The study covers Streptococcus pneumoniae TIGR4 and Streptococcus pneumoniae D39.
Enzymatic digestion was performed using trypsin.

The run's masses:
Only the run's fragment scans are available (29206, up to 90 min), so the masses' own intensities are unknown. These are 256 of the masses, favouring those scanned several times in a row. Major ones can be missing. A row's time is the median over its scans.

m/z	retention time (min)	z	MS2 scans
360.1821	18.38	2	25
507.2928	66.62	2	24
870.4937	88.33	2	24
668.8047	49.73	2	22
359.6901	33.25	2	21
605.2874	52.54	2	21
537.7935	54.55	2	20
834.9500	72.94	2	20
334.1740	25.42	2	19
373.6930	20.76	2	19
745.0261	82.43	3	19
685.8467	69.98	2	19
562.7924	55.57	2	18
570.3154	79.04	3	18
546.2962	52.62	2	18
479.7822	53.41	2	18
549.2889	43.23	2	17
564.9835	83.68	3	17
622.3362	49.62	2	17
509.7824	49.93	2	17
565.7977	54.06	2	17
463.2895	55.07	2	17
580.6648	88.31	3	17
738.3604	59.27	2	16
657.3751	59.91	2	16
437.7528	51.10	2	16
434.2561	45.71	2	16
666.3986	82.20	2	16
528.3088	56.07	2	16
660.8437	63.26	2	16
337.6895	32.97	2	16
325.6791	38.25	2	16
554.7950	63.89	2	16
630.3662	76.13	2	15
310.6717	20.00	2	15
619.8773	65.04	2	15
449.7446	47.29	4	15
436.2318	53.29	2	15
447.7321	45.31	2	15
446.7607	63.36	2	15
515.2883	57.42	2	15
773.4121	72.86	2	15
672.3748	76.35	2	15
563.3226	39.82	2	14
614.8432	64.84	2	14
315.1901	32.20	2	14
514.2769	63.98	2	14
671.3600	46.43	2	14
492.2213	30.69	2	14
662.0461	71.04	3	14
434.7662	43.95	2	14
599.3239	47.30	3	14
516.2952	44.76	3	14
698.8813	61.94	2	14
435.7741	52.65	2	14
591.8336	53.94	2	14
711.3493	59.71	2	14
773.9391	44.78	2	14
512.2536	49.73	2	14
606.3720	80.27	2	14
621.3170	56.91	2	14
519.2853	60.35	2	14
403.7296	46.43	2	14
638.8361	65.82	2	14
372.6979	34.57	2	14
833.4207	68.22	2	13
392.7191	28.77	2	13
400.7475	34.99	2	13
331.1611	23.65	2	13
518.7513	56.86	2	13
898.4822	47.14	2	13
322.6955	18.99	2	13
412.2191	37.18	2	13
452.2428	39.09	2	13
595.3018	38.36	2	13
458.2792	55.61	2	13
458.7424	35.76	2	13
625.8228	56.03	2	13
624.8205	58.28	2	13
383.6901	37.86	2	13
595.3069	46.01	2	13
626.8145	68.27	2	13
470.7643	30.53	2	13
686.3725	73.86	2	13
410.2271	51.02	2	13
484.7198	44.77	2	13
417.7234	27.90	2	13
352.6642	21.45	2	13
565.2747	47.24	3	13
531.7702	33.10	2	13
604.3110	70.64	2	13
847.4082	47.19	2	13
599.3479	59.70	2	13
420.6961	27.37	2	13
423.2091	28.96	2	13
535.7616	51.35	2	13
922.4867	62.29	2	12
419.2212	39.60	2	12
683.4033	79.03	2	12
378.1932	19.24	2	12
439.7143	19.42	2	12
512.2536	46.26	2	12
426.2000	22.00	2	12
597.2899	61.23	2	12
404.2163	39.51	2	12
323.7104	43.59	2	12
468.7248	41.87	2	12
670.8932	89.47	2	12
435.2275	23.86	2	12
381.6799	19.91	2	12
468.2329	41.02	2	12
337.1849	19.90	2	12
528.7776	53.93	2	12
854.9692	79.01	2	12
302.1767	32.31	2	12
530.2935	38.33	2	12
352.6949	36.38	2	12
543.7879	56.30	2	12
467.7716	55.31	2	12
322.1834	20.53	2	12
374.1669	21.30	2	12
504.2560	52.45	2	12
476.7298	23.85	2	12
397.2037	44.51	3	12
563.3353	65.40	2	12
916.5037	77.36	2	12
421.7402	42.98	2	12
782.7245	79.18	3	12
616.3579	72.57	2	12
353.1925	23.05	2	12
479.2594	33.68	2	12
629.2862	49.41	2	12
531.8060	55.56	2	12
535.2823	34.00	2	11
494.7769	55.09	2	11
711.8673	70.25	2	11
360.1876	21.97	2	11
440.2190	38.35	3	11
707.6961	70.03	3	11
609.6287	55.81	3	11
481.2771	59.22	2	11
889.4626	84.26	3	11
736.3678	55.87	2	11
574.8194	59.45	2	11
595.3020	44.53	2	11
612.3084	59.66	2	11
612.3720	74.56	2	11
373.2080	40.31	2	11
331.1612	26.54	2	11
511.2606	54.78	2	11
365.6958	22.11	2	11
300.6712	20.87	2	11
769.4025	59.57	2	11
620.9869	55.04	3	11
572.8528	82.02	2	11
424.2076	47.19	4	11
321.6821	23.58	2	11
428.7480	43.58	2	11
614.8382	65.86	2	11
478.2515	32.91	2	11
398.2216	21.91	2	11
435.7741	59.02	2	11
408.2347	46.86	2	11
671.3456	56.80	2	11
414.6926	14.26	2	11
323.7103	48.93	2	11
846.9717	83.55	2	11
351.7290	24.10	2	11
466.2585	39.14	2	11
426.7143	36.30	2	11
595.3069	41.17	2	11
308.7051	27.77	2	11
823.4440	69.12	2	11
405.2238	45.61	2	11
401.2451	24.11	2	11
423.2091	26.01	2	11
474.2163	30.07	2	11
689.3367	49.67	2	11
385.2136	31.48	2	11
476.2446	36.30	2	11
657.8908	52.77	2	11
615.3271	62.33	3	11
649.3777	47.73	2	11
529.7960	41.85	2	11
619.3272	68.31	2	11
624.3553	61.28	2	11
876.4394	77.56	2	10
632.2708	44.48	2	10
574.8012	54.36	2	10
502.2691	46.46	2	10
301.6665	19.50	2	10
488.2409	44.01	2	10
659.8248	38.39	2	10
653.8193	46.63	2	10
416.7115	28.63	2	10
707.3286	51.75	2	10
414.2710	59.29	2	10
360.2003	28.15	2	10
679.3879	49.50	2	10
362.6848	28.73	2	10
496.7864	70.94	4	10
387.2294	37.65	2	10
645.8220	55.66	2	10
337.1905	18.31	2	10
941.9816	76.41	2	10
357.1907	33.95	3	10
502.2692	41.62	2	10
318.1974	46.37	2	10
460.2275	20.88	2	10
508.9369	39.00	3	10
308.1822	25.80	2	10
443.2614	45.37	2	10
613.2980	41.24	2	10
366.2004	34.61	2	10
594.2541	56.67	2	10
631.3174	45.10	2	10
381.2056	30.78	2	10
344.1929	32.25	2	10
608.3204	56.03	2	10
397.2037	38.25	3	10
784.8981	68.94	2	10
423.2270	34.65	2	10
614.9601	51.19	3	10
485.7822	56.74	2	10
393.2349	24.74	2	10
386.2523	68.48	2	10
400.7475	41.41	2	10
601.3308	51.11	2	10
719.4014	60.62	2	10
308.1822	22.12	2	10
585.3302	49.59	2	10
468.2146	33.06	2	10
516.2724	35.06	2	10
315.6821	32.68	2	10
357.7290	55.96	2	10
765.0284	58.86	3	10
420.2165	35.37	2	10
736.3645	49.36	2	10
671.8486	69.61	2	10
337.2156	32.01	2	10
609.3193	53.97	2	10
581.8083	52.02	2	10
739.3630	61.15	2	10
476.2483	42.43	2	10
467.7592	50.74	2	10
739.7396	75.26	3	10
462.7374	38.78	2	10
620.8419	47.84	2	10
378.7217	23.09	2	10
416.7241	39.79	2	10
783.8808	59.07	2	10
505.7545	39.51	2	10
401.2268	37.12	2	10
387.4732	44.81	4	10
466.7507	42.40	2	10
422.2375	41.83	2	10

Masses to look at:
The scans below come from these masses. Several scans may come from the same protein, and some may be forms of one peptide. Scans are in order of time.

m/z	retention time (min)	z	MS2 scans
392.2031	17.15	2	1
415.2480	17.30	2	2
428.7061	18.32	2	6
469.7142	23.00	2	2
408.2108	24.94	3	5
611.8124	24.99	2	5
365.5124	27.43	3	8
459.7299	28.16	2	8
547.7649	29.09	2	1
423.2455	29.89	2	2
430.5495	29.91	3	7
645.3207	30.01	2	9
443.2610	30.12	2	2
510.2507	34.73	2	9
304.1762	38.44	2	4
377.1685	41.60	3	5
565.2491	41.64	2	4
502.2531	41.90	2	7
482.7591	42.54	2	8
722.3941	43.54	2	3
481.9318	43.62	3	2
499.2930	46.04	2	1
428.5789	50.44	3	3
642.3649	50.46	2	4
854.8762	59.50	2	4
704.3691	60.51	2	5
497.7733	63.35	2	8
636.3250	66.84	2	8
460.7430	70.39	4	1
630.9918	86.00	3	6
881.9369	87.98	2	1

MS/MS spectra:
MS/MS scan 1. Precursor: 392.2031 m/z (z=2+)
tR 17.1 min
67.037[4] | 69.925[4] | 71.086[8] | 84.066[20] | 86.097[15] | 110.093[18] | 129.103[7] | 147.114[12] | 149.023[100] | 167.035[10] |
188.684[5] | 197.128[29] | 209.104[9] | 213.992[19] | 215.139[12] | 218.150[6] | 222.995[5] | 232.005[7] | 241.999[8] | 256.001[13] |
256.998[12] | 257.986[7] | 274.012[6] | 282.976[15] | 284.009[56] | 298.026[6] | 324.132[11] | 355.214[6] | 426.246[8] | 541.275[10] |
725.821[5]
Fragment ions: 147.11 -> y1, 218.15 -> y2, 355.21 -> y3, 426.25 -> y4, 541.28 -> y5, 129.10 -> y1-18, 215.14 -> a2, 86.10 -> immonium L/I
Candidates:
#1 ELDAHAK [0.95]

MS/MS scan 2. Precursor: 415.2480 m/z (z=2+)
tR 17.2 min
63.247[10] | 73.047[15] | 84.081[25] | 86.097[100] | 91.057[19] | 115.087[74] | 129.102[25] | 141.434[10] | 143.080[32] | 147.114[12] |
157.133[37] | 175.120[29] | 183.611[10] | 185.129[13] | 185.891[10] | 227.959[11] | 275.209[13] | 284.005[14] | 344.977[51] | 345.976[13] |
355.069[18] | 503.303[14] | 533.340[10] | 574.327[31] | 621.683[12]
Fragment ions: 147.11 -> y1, 275.21 -> y2, 503.30 -> y4, 574.33 -> y5, 143.08 -> b2, 129.10 -> y1-18, 115.09 -> a2, 157.13 -> internal AL-28, 185.13 -> internal AL, 84.08 -> immonium K-17, 86.10 -> immonium L/I
Candidates:
#1 AALANNKK [0.98]

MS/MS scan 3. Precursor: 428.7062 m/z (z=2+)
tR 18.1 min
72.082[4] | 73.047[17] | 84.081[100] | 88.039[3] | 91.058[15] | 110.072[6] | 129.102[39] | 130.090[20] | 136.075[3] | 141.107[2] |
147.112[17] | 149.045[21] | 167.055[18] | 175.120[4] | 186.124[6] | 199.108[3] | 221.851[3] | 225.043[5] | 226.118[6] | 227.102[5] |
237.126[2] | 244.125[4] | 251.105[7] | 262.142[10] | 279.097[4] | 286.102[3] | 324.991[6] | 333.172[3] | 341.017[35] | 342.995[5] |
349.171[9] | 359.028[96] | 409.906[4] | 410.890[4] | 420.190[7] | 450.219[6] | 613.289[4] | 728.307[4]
Fragment ions: 147.11 -> y1, 262.14 -> y2, 349.17 -> y3, 450.22 -> y4, 728.31 -> y6, 244.13 -> b2, 129.10 -> y1-18, 226.12 -> b2-18, 227.10 -> b2-17, 420.19 -> parent-17^2+, 84.08 -> immonium K-17, 88.04 -> immonium D, 136.08 -> immonium Y
Candidates:
#1 KDYTSDK [0.90]

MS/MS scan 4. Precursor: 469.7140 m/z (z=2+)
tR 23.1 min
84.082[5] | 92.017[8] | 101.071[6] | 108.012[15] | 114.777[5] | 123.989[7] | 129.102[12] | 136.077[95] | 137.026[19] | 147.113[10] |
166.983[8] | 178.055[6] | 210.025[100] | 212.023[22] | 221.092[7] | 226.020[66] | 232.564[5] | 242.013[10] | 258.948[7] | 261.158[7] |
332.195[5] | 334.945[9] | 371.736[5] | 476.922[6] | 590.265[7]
Fragment ions: 147.11 -> y1, 261.16 -> y2, 332.20 -> y3, 221.09 -> b2, 129.10 -> y1-18, 84.08 -> immonium K-17, 101.07 -> immonium Q, 136.08 -> immonium Y
Candidates:
#1 YGQEEANK [0.95]

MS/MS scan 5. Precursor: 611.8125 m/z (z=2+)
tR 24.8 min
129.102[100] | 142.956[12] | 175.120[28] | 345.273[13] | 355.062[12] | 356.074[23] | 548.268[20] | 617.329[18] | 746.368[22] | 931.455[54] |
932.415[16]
Fragment ions: 175.12 -> y1, 617.33 -> y5, 746.37 -> y6, 931.46 -> y8
Candidates:
#1 KYGQEEANKR [0.90]

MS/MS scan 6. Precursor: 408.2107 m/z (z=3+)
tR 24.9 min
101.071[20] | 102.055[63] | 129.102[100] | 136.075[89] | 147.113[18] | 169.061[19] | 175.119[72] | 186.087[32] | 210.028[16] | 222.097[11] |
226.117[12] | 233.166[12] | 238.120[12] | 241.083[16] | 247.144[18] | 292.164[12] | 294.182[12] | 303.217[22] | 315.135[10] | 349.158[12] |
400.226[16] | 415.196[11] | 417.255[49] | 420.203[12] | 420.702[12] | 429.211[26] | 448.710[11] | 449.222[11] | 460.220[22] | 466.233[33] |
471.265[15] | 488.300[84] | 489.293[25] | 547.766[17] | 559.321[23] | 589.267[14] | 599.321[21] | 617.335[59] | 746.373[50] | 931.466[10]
The same neutral mass as scan 5, at another charge and at about the same time. Recurring here: that scan's y1, y5, y6 and y8.
Fragment ions: 175.12 -> y1, 303.22 -> y2, 417.26 -> y3, 488.30 -> y4, 617.34 -> y5, 746.37 -> y6, 931.47 -> y8, 466.23 -> y8^2+, 547.77 -> y9^2+, 292.16 -> b2, 400.23 -> y3-17, 471.27 -> y4-17, 599.32 -> y5-18, 429.21 -> y7-17^2+, 460.22 -> b4-17, 589.27 -> b5-17, 186.09 -> internal GQ, 101.07 -> immonium Q, 102.06 -> immonium E, 136.08 -> immonium Y
Candidates:
#1 KYGQEEANKR [0.99]

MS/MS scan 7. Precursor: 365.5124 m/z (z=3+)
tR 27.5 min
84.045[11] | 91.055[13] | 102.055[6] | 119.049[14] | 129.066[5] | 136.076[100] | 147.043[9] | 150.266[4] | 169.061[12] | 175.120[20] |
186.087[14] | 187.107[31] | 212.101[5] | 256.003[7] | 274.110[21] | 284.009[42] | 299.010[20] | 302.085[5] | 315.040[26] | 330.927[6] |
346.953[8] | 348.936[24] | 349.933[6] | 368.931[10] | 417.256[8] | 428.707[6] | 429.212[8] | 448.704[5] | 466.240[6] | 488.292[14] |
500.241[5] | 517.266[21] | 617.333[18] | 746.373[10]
Compared with scan 6, this peptide measures about 128.09 Da lighter. Shared peaks include that scan's y1, y3, y4, y5, y6 and y8^2+.
Fragment ions: 175.12 -> y1, 417.26 -> y3, 488.29 -> y4, 617.33 -> y5, 746.37 -> y6, 466.24 -> y8^2+, 429.21 -> y7-17^2+, 84.05 -> immonium E-18, 102.06 -> immonium E, 136.08 -> immonium Y
Candidates:
#1 YGQEEANKR [0.99]

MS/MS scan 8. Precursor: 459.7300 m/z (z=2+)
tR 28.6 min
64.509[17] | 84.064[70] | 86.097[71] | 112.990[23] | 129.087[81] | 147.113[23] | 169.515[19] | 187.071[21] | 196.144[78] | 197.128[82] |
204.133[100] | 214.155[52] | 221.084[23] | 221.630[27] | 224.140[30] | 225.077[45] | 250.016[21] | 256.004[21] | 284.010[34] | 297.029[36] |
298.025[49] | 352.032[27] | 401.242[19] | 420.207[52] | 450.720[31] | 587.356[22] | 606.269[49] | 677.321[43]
Fragment ions: 147.11 -> y1, 204.13 -> y2, 420.21 -> y4, 606.27 -> y6, 224.14 -> b2-18, 214.16 -> a2, 450.72 -> parent-18^2+, 86.10 -> immonium L/I
Candidates:
#1 QLAGESEGK [0.99]

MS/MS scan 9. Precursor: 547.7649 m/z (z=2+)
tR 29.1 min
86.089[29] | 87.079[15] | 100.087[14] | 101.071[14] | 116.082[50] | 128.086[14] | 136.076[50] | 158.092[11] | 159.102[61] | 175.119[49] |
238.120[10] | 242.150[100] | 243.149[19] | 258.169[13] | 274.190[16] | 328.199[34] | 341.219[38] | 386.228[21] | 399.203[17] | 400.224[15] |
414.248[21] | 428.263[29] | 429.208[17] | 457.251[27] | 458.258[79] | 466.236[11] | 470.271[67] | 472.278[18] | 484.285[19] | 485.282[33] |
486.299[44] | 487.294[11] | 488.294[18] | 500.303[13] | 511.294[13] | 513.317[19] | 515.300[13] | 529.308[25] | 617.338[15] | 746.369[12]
The same neutral mass as scan 7, in a different charge state, but 2 min later. Recurring here: that scan's y1, y4, y5 and y8^2+.
Fragment ions: 175.12 -> y1, 488.29 -> y4, 617.34 -> y5, 466.24 -> y8^2+, 158.09 -> y1-17, 429.21 -> y7-17^2+, 101.07 -> immonium Q, 136.08 -> immonium Y
Candidates:
#1 YGQEEANKR [0.99]

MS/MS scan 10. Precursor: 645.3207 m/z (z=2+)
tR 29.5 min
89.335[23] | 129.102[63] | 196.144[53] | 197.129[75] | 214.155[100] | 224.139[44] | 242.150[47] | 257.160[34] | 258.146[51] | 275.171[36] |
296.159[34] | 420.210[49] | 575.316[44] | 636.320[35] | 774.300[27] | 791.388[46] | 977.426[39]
Fragment ions: 275.17 -> y2, 575.32 -> y5, 791.39 -> y7, 242.15 -> b2, 129.10 -> y1-18, 257.16 -> y2-18, 258.15 -> y2-17, 224.14 -> b2-18, 296.16 -> b3-17, 214.16 -> a2, 636.32 -> parent-18^2+
Candidates:
#1 QLAGESEGKDQK [0.90]

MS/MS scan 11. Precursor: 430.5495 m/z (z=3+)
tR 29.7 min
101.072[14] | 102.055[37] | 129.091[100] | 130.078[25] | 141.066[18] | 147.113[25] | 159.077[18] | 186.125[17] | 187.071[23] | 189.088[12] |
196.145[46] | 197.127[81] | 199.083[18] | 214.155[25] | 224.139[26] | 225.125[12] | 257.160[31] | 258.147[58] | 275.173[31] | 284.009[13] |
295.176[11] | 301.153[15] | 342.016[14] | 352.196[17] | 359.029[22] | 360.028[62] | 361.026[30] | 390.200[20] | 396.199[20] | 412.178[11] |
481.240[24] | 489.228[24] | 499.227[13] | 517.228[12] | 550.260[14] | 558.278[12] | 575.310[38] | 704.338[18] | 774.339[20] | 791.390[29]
Same neutral mass as scan 10, in a different charge state and at about the same time. Recurring here: scan 10's y2, y5 and y7.
Fragment ions: 147.11 -> y1, 275.17 -> y2, 390.20 -> y3, 575.31 -> y5, 791.39 -> y7, 396.20 -> y7^2+, 489.23 -> y9^2+, 257.16 -> y2-18, 258.15 -> y2-17, 558.28 -> y5-17, 224.14 -> b2-18, 225.13 -> b2-17, 295.18 -> b3-18, 352.20 -> b4-18, 481.24 -> b5-18, 499.23 -> b10-18^2+, 101.07 -> a1, 214.16 -> a2, 301.15 -> internal GKD, 102.06 -> immonium E
Candidates:
#1 QLAGESEGKDQK [0.99]

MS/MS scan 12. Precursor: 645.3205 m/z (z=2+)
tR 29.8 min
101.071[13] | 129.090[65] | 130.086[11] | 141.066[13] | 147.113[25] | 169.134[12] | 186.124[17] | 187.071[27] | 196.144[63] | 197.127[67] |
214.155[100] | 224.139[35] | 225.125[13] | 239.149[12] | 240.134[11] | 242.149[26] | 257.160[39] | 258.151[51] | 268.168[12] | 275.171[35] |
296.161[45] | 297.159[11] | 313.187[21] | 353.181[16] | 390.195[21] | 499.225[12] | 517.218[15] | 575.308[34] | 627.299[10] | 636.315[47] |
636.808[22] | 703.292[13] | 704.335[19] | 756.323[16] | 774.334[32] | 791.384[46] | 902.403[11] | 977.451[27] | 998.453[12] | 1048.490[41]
Same neutral mass as scan 11, in a different charge state and at about the same time. Shared peaks include scan 11's y1, y2, y3, y5 and y7.
Fragment ions: 147.11 -> y1, 275.17 -> y2, 390.20 -> y3, 575.31 -> y5, 791.38 -> y7, 977.45 -> y9, 1048.49 -> y10, 242.15 -> b2, 313.19 -> b3, 130.09 -> y1-17, 257.16 -> y2-18, 224.14 -> b2-18, 225.13 -> b2-17, 296.16 -> b3-17, 353.18 -> b4-17, 998.45 -> b10-17, 499.23 -> b10-18^2+, 101.07 -> a1, 214.16 -> a2, 636.32 -> parent-18^2+, 636.81 -> parent-17^2+, 186.12 -> internal GK, 187.07 -> internal GE
Candidates:
#1 QLAGESEGKDQK [0.99]

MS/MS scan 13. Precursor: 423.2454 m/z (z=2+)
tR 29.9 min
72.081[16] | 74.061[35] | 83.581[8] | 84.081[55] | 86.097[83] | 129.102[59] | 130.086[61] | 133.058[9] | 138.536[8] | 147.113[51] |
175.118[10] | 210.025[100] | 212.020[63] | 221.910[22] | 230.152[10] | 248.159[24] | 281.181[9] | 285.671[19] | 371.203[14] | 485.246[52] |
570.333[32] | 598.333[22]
Fragment ions: 147.11 -> y1, 248.16 -> y2, 371.20 -> b3, 485.25 -> b4, 598.33 -> b5, 129.10 -> y1-18, 130.09 -> y1-17, 230.15 -> y2-18, 570.33 -> a5, 72.08 -> immonium V, 74.06 -> immonium T, 84.08 -> immonium K-17, 86.10 -> immonium L/I
Candidates:
#1 VRDNLTK [0.85]

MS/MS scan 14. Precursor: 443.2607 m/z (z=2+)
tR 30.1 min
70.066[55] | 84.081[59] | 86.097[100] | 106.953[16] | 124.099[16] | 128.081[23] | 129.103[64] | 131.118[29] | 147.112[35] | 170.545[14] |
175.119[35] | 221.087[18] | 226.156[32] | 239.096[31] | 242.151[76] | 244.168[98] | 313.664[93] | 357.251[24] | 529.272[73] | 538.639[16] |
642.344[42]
Fragment ions: 147.11 -> y1, 244.17 -> y2, 357.25 -> y3, 529.27 -> b4, 642.34 -> b5, 129.10 -> y1-18, 226.16 -> y2-18, 70.07 -> immonium P, 84.08 -> immonium K-17, 86.10 -> immonium L/I
Candidates:
#1 KREDLPK [0.95]

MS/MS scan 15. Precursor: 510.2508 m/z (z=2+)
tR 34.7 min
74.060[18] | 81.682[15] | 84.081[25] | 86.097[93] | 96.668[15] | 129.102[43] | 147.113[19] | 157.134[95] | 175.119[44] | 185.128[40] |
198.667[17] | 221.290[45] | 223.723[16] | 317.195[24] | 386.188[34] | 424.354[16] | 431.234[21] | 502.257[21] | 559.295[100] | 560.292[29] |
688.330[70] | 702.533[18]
Fragment ions: 175.12 -> y1, 317.20 -> y3, 431.23 -> y4, 559.30 -> y6, 688.33 -> y7, 185.13 -> b2, 157.13 -> a2, 86.10 -> immonium L/I
Candidates:
#1 ALM[Oxidation]EGANAAR [0.99]

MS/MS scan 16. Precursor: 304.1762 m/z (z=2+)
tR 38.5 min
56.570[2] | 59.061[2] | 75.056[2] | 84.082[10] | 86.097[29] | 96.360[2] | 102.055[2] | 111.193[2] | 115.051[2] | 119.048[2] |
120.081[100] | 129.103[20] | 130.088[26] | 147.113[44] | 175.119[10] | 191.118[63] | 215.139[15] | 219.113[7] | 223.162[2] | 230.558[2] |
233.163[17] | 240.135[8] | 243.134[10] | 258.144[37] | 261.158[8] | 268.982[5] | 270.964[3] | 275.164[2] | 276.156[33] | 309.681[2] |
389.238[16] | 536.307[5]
Fragment ions: no assignments
Candidates: no peptide assigned

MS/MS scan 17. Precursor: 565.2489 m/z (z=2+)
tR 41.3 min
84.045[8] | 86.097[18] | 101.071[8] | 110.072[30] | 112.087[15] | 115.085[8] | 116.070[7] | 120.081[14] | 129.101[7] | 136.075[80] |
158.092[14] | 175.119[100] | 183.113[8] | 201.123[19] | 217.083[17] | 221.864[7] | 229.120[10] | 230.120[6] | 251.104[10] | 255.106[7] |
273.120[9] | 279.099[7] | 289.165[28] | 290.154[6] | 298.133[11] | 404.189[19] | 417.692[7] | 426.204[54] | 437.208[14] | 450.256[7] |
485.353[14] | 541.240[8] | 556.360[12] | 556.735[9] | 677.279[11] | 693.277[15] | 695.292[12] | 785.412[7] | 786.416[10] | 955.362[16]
Fragment ions: 175.12 -> y1, 437.21 -> y3, 695.29 -> y5, 426.20 -> y6^2+, 279.10 -> b2, 693.28 -> b5, 955.36 -> b7, 158.09 -> y1-17, 273.12 -> y2-17, 677.28 -> y5-18, 417.69 -> y6-17^2+, 251.10 -> a2, 556.74 -> parent-17^2+, 112.09 -> immonium R-17, 120.08 -> immonium F, 136.08 -> immonium Y
Candidates:
#1 YDREEFDR [0.95]

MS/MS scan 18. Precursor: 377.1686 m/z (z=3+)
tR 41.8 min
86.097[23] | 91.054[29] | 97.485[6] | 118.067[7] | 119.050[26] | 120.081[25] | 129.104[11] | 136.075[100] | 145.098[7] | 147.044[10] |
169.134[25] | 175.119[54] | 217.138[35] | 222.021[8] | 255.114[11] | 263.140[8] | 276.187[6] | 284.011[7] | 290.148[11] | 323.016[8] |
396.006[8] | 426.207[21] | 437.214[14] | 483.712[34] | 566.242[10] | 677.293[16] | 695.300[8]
The same neutral mass as scan 17, in a different charge state. Recurring here: scan 17's y1, y3, y5 and y6^2+.
Fragment ions: 175.12 -> y1, 290.15 -> y2, 437.21 -> y3, 695.30 -> y5, 426.21 -> y6^2+, 483.71 -> y7^2+, 677.29 -> y5-18, 120.08 -> immonium F, 136.08 -> immonium Y
Candidates:
#1 YDREEFDR [0.99]

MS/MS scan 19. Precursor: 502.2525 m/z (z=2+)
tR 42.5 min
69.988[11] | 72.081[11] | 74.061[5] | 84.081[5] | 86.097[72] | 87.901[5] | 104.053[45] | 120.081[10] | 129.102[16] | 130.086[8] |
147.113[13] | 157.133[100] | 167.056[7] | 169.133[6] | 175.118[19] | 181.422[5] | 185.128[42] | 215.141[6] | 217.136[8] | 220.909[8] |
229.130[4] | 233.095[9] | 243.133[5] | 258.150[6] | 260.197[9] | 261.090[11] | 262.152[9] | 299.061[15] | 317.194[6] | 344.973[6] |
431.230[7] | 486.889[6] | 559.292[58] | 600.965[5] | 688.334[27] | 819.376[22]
Against scan 15, this peptide measures about 16.00 Da lighter. The peaks in common include that scan's b2, y1, y3, y4, y6 and y7.
Fragment ions: 175.12 -> y1, 317.19 -> y3, 431.23 -> y4, 559.29 -> y6, 688.33 -> y7, 819.38 -> y8, 185.13 -> b2, 229.13 -> y2-17, 157.13 -> a2, 233.10 -> internal ME-28, 261.09 -> internal ME, 86.10 -> immonium L/I, 104.05 -> immonium M
Candidates:
#1 ALMEGANAAR [0.99]

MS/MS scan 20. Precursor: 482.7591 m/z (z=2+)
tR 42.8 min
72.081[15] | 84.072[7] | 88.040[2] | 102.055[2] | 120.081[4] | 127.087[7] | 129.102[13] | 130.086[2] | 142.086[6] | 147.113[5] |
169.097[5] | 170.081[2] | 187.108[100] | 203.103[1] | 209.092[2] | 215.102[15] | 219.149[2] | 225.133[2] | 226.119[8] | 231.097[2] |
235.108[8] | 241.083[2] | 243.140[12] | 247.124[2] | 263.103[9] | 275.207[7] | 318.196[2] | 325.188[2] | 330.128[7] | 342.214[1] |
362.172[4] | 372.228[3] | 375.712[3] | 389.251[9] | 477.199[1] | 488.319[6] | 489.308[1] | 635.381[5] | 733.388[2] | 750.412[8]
Fragment ions: 147.11 -> y1, 275.21 -> y2, 389.25 -> y3, 488.32 -> y4, 635.38 -> y5, 318.20 -> y5^2+, 750.41 -> y6, 375.71 -> y6^2+, 215.10 -> b2, 330.13 -> b3, 477.20 -> b4, 129.10 -> y1-18, 130.09 -> y1-17, 372.23 -> y3-17, 733.39 -> y6-17, 88.04 -> a1, 187.11 -> a2, 235.11 -> internal DF-28, 263.10 -> internal DF, 342.21 -> internal VNK, 362.17 -> internal VDF, 72.08 -> immonium V, 120.08 -> immonium F
Candidates:
#1 DVDFVNKK [0.99]

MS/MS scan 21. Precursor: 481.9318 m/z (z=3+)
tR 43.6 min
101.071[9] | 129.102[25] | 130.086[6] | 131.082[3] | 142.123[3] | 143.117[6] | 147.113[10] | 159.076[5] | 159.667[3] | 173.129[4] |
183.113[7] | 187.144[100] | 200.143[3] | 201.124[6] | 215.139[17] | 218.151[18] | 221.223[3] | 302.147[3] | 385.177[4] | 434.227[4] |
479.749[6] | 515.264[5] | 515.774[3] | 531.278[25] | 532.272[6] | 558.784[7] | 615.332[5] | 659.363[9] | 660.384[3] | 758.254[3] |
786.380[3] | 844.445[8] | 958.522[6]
Fragment ions: 147.11 -> y1, 218.15 -> y2, 434.23 -> y4, 531.28 -> y5, 659.36 -> y6, 844.45 -> y8, 479.75 -> y9^2+, 515.26 -> y10^2+, 558.78 -> y11^2+, 615.33 -> y12^2+, 215.14 -> b2, 129.10 -> y1-18, 130.09 -> y1-17, 201.12 -> y2-17, 187.14 -> a2, 131.08 -> internal SA-28, 159.08 -> internal SA, 101.07 -> immonium Q
Candidates:
#1 TLLSANGQKPSEAK [0.99]

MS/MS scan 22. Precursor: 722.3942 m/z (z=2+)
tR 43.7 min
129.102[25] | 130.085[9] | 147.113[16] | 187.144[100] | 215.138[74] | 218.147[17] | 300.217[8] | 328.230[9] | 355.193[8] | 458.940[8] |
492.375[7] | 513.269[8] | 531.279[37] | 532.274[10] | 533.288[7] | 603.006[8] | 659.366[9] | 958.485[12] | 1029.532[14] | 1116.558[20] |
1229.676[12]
Same neutral mass as scan 21, at another charge and at about the same time. Shared peaks include scan 21's b2, y1, y2, y5 and y6.
Fragment ions: 147.11 -> y1, 218.15 -> y2, 531.28 -> y5, 659.37 -> y6, 958.49 -> y9, 1029.53 -> y10, 1116.56 -> y11, 215.14 -> b2, 129.10 -> y1-18, 130.09 -> y1-17, 513.27 -> y5-18, 187.14 -> a2
Candidates:
#1 TLLSANGQKPSEAK [0.99]

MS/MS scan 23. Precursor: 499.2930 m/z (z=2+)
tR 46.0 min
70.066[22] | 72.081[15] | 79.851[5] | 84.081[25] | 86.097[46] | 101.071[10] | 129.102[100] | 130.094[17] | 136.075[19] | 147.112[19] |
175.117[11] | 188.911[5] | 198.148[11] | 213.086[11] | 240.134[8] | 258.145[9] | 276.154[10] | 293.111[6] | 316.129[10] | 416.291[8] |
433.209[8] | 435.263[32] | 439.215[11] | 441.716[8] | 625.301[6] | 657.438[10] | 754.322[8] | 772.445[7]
Fragment ions: no assignments
Candidates: no confident match

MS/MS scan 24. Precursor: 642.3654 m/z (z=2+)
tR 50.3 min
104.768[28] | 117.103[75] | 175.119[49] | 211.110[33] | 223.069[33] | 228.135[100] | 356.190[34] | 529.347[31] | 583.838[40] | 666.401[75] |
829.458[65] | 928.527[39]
Fragment ions: 175.12 -> y1, 529.35 -> y4, 666.40 -> y5, 829.46 -> y6, 928.53 -> y7, 228.14 -> b2, 356.19 -> b3, 211.11 -> b2-17
Candidates:
#1 VQQVYHQIIR [0.99]

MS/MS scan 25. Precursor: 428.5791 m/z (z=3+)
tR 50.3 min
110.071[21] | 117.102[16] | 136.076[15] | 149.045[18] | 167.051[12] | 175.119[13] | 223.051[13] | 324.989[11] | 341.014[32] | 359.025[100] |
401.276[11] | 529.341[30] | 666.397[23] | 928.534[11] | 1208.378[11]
Same neutral mass as scan 24, at another charge and at about the same time. Shared peaks include that scan's y1, y4, y5 and y7.
Fragment ions: 175.12 -> y1, 529.34 -> y4, 666.40 -> y5, 928.53 -> y7, 110.07 -> immonium H, 136.08 -> immonium Y
Candidates:
#1 VQQVYHQIIR [0.90]

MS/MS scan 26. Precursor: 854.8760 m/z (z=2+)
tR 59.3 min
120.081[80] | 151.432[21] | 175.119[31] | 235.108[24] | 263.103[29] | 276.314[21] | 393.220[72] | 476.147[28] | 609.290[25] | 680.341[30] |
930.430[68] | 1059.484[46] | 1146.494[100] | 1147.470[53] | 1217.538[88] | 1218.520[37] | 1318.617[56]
Fragment ions: 175.12 -> y1, 393.22 -> y3, 609.29 -> y5, 680.34 -> y6, 930.43 -> y8, 1059.48 -> y9, 1146.49 -> y10, 1217.54 -> y11, 1318.62 -> y12, 263.10 -> b2, 235.11 -> a2, 120.08 -> immonium F
Candidates:
#1 FDQTASESYATDFAR [0.99]

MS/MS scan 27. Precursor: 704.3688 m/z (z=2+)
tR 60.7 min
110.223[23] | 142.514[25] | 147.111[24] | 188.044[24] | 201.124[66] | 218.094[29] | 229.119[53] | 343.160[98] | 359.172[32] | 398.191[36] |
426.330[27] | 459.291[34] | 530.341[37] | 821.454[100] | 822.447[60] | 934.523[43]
Fragment ions: 147.11 -> y1, 459.29 -> y5, 821.45 -> y8, 934.52 -> y9, 229.12 -> b2, 343.16 -> b3, 201.12 -> a2, 359.17 -> internal NMI
Candidates:
#1 VENMIYQAGGVVK [0.99]

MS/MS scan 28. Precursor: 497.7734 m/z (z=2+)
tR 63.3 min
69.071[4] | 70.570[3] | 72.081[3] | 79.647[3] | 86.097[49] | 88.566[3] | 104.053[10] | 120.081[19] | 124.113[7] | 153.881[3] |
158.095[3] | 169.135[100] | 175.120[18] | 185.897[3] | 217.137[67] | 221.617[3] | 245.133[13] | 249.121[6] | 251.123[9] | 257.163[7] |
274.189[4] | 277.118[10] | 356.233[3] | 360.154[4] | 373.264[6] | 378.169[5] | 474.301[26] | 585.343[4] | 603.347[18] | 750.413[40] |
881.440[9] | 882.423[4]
Fragment ions: 175.12 -> y1, 274.19 -> y2, 474.30 -> y4, 603.35 -> y5, 750.41 -> y6, 881.44 -> y7, 245.13 -> b2, 158.10 -> y1-17, 257.16 -> y2-17, 356.23 -> y3-17, 585.34 -> y5-18, 217.14 -> a2, 277.12 -> internal FE, 360.15 -> internal FET-18, 378.17 -> internal FET, 72.08 -> immonium V, 86.10 -> immonium L/I, 104.05 -> immonium M, 120.08 -> immonium F
Candidates:
#1 IMFETVVR [0.99]

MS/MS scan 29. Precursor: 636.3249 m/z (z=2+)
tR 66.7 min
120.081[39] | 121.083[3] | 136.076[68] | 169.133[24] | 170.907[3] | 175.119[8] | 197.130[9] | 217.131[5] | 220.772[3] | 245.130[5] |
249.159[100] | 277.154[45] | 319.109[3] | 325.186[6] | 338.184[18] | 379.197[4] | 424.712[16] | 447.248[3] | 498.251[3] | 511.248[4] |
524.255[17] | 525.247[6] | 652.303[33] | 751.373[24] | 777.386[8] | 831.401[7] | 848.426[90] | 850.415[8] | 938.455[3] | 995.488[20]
Fragment ions: 175.12 -> y1, 338.18 -> y2, 524.26 -> y4, 652.30 -> y5, 751.37 -> y6, 848.43 -> y7, 424.71 -> y7^2+, 995.49 -> y8, 498.25 -> y8^2+, 277.15 -> b2, 831.40 -> y7-17, 249.16 -> a2, 169.13 -> internal PV-28, 197.13 -> internal PV, 217.13 -> internal FP-28, 245.13 -> internal FP, 325.19 -> internal PVQ, 511.25 -> internal PVQGE, 120.08 -> immonium F, 136.08 -> immonium Y, 121.08 -> immonium F isotope
Candidates:
#1 YLFPVQGEYR [0.99]

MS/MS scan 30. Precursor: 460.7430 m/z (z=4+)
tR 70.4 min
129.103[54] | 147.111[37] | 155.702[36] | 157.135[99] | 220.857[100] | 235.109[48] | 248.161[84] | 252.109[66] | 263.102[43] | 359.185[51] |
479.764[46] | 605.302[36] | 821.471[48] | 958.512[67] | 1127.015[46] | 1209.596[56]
Fragment ions: 147.11 -> y1, 248.16 -> y2, 958.51 -> y8, 479.76 -> y8^2+, 1209.60 -> y10, 605.30 -> y10^2+, 129.10 -> y1-18
Candidates:
#1 AAIDFLNHHFANLQTK [0.90]

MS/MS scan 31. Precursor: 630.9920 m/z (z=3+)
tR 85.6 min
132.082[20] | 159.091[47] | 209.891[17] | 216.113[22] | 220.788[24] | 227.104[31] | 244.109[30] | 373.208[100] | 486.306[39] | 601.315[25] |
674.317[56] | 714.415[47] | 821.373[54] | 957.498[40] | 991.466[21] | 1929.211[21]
Fragment ions: 373.21 -> y3, 601.32 -> y5, 714.42 -> y6, 957.50 -> y8, 674.32 -> b8, 821.37 -> b9, 991.47 -> b11, 216.11 -> internal GW-28, 244.11 -> internal GW, 159.09 -> immonium W
Candidates:
#1 KGTGAGSDFLGWLDLPEK [0.90]

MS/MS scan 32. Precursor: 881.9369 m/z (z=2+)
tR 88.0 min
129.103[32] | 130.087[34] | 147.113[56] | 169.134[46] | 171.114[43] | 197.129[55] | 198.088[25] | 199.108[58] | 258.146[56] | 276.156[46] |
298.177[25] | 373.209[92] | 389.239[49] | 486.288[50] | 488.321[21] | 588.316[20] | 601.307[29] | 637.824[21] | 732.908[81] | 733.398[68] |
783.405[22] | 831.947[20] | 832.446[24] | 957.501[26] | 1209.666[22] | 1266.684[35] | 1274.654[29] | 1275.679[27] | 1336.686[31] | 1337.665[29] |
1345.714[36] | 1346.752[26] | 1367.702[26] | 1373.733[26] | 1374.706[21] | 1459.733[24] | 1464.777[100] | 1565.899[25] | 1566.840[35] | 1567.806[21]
Against scan 31, this peptide measures about 128.09 Da lighter. The peaks in common include scan 31's y3, y5 and y8.
Fragment ions: 147.11 -> y1, 276.16 -> y2, 373.21 -> y3, 486.29 -> y4, 601.31 -> y5, 957.50 -> y8, 129.10 -> y1-18, 130.09 -> y1-17, 258.15 -> y2-18, 1459.73 -> y13-17, 198.09 -> b3-18
Candidates:
#1 GTGAGSDFLGWLDLPEK [0.90]

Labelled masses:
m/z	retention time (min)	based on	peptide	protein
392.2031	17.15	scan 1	ELDAHAK	rnjB
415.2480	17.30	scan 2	AALANNKK	SPD_1662
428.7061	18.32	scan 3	KDYTSDK	pgi
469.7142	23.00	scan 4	YGQEEANK	pgi
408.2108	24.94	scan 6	KYGQEEANKR	pgi
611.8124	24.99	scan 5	KYGQEEANKR	pgi
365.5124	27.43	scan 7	YGQEEANKR	pgi
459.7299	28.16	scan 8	QLAGESEGK	pgi
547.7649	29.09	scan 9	YGQEEANKR	pgi
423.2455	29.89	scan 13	VRDNLTK	rnjB
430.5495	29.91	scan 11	QLAGESEGKDQK	pgi
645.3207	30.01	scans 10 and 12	QLAGESEGKDQK	pgi
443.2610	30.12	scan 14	KREDLPK	rpsH
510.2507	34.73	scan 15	ALM[Oxidation]EGANAAR	pgi
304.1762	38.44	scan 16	no label	-
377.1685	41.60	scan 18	YDREEFDR	pgi
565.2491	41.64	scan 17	YDREEFDR	pgi
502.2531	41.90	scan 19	ALMEGANAAR	pgi
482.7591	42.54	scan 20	DVDFVNKK	pgi
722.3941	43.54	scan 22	TLLSANGQKPSEAK	SPD_1662
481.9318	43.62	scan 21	TLLSANGQKPSEAK	SPD_1662
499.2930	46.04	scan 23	no label	-
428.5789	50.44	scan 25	VQQVYHQIIR	SPD_1662
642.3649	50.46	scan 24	VQQVYHQIIR	SPD_1662
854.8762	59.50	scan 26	FDQTASESYATDFAR	rnjB
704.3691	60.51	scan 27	VENMIYQAGGVVK	rnjB
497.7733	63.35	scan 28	IMFETVVR	pgi
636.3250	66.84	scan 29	YLFPVQGEYR	rnjB
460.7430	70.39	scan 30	AAIDFLNHHFANLQTK	pgi
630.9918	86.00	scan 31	KGTGAGSDFLGWLDLPEK	pgi
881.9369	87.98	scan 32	GTGAGSDFLGWLDLPEK	pgi

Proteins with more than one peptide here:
- Scans 1, 13, 26, 27 and 29: 5 peptides of Ribonuclease J (rnjB, A0A4L1HL03). These scans cover residues 163-177, 342-354, 382-398 and 527-533 of its 553 residues.
- Scans 2, 21, 22, 24 and 25: 3 peptides of UPF0154 protein SPD_1662 (SPD_1662, Q04IS6). These scans cover residues 46-69 and 73-80 of its 82 residues.
- Scans 3, 4, 5, 6, 7, 8, 9, 10, 11, 12, 15, 17, 18, 19, 20, 28, 30, 31 and 32: 13 peptides of Glucose-6-phosphate isomerase (pgi, Q04IA2). These scans cover residues 37-62, 91-106, 166-175, 229-245, 287-298, 324-331 and 358-365 of its 449 residues.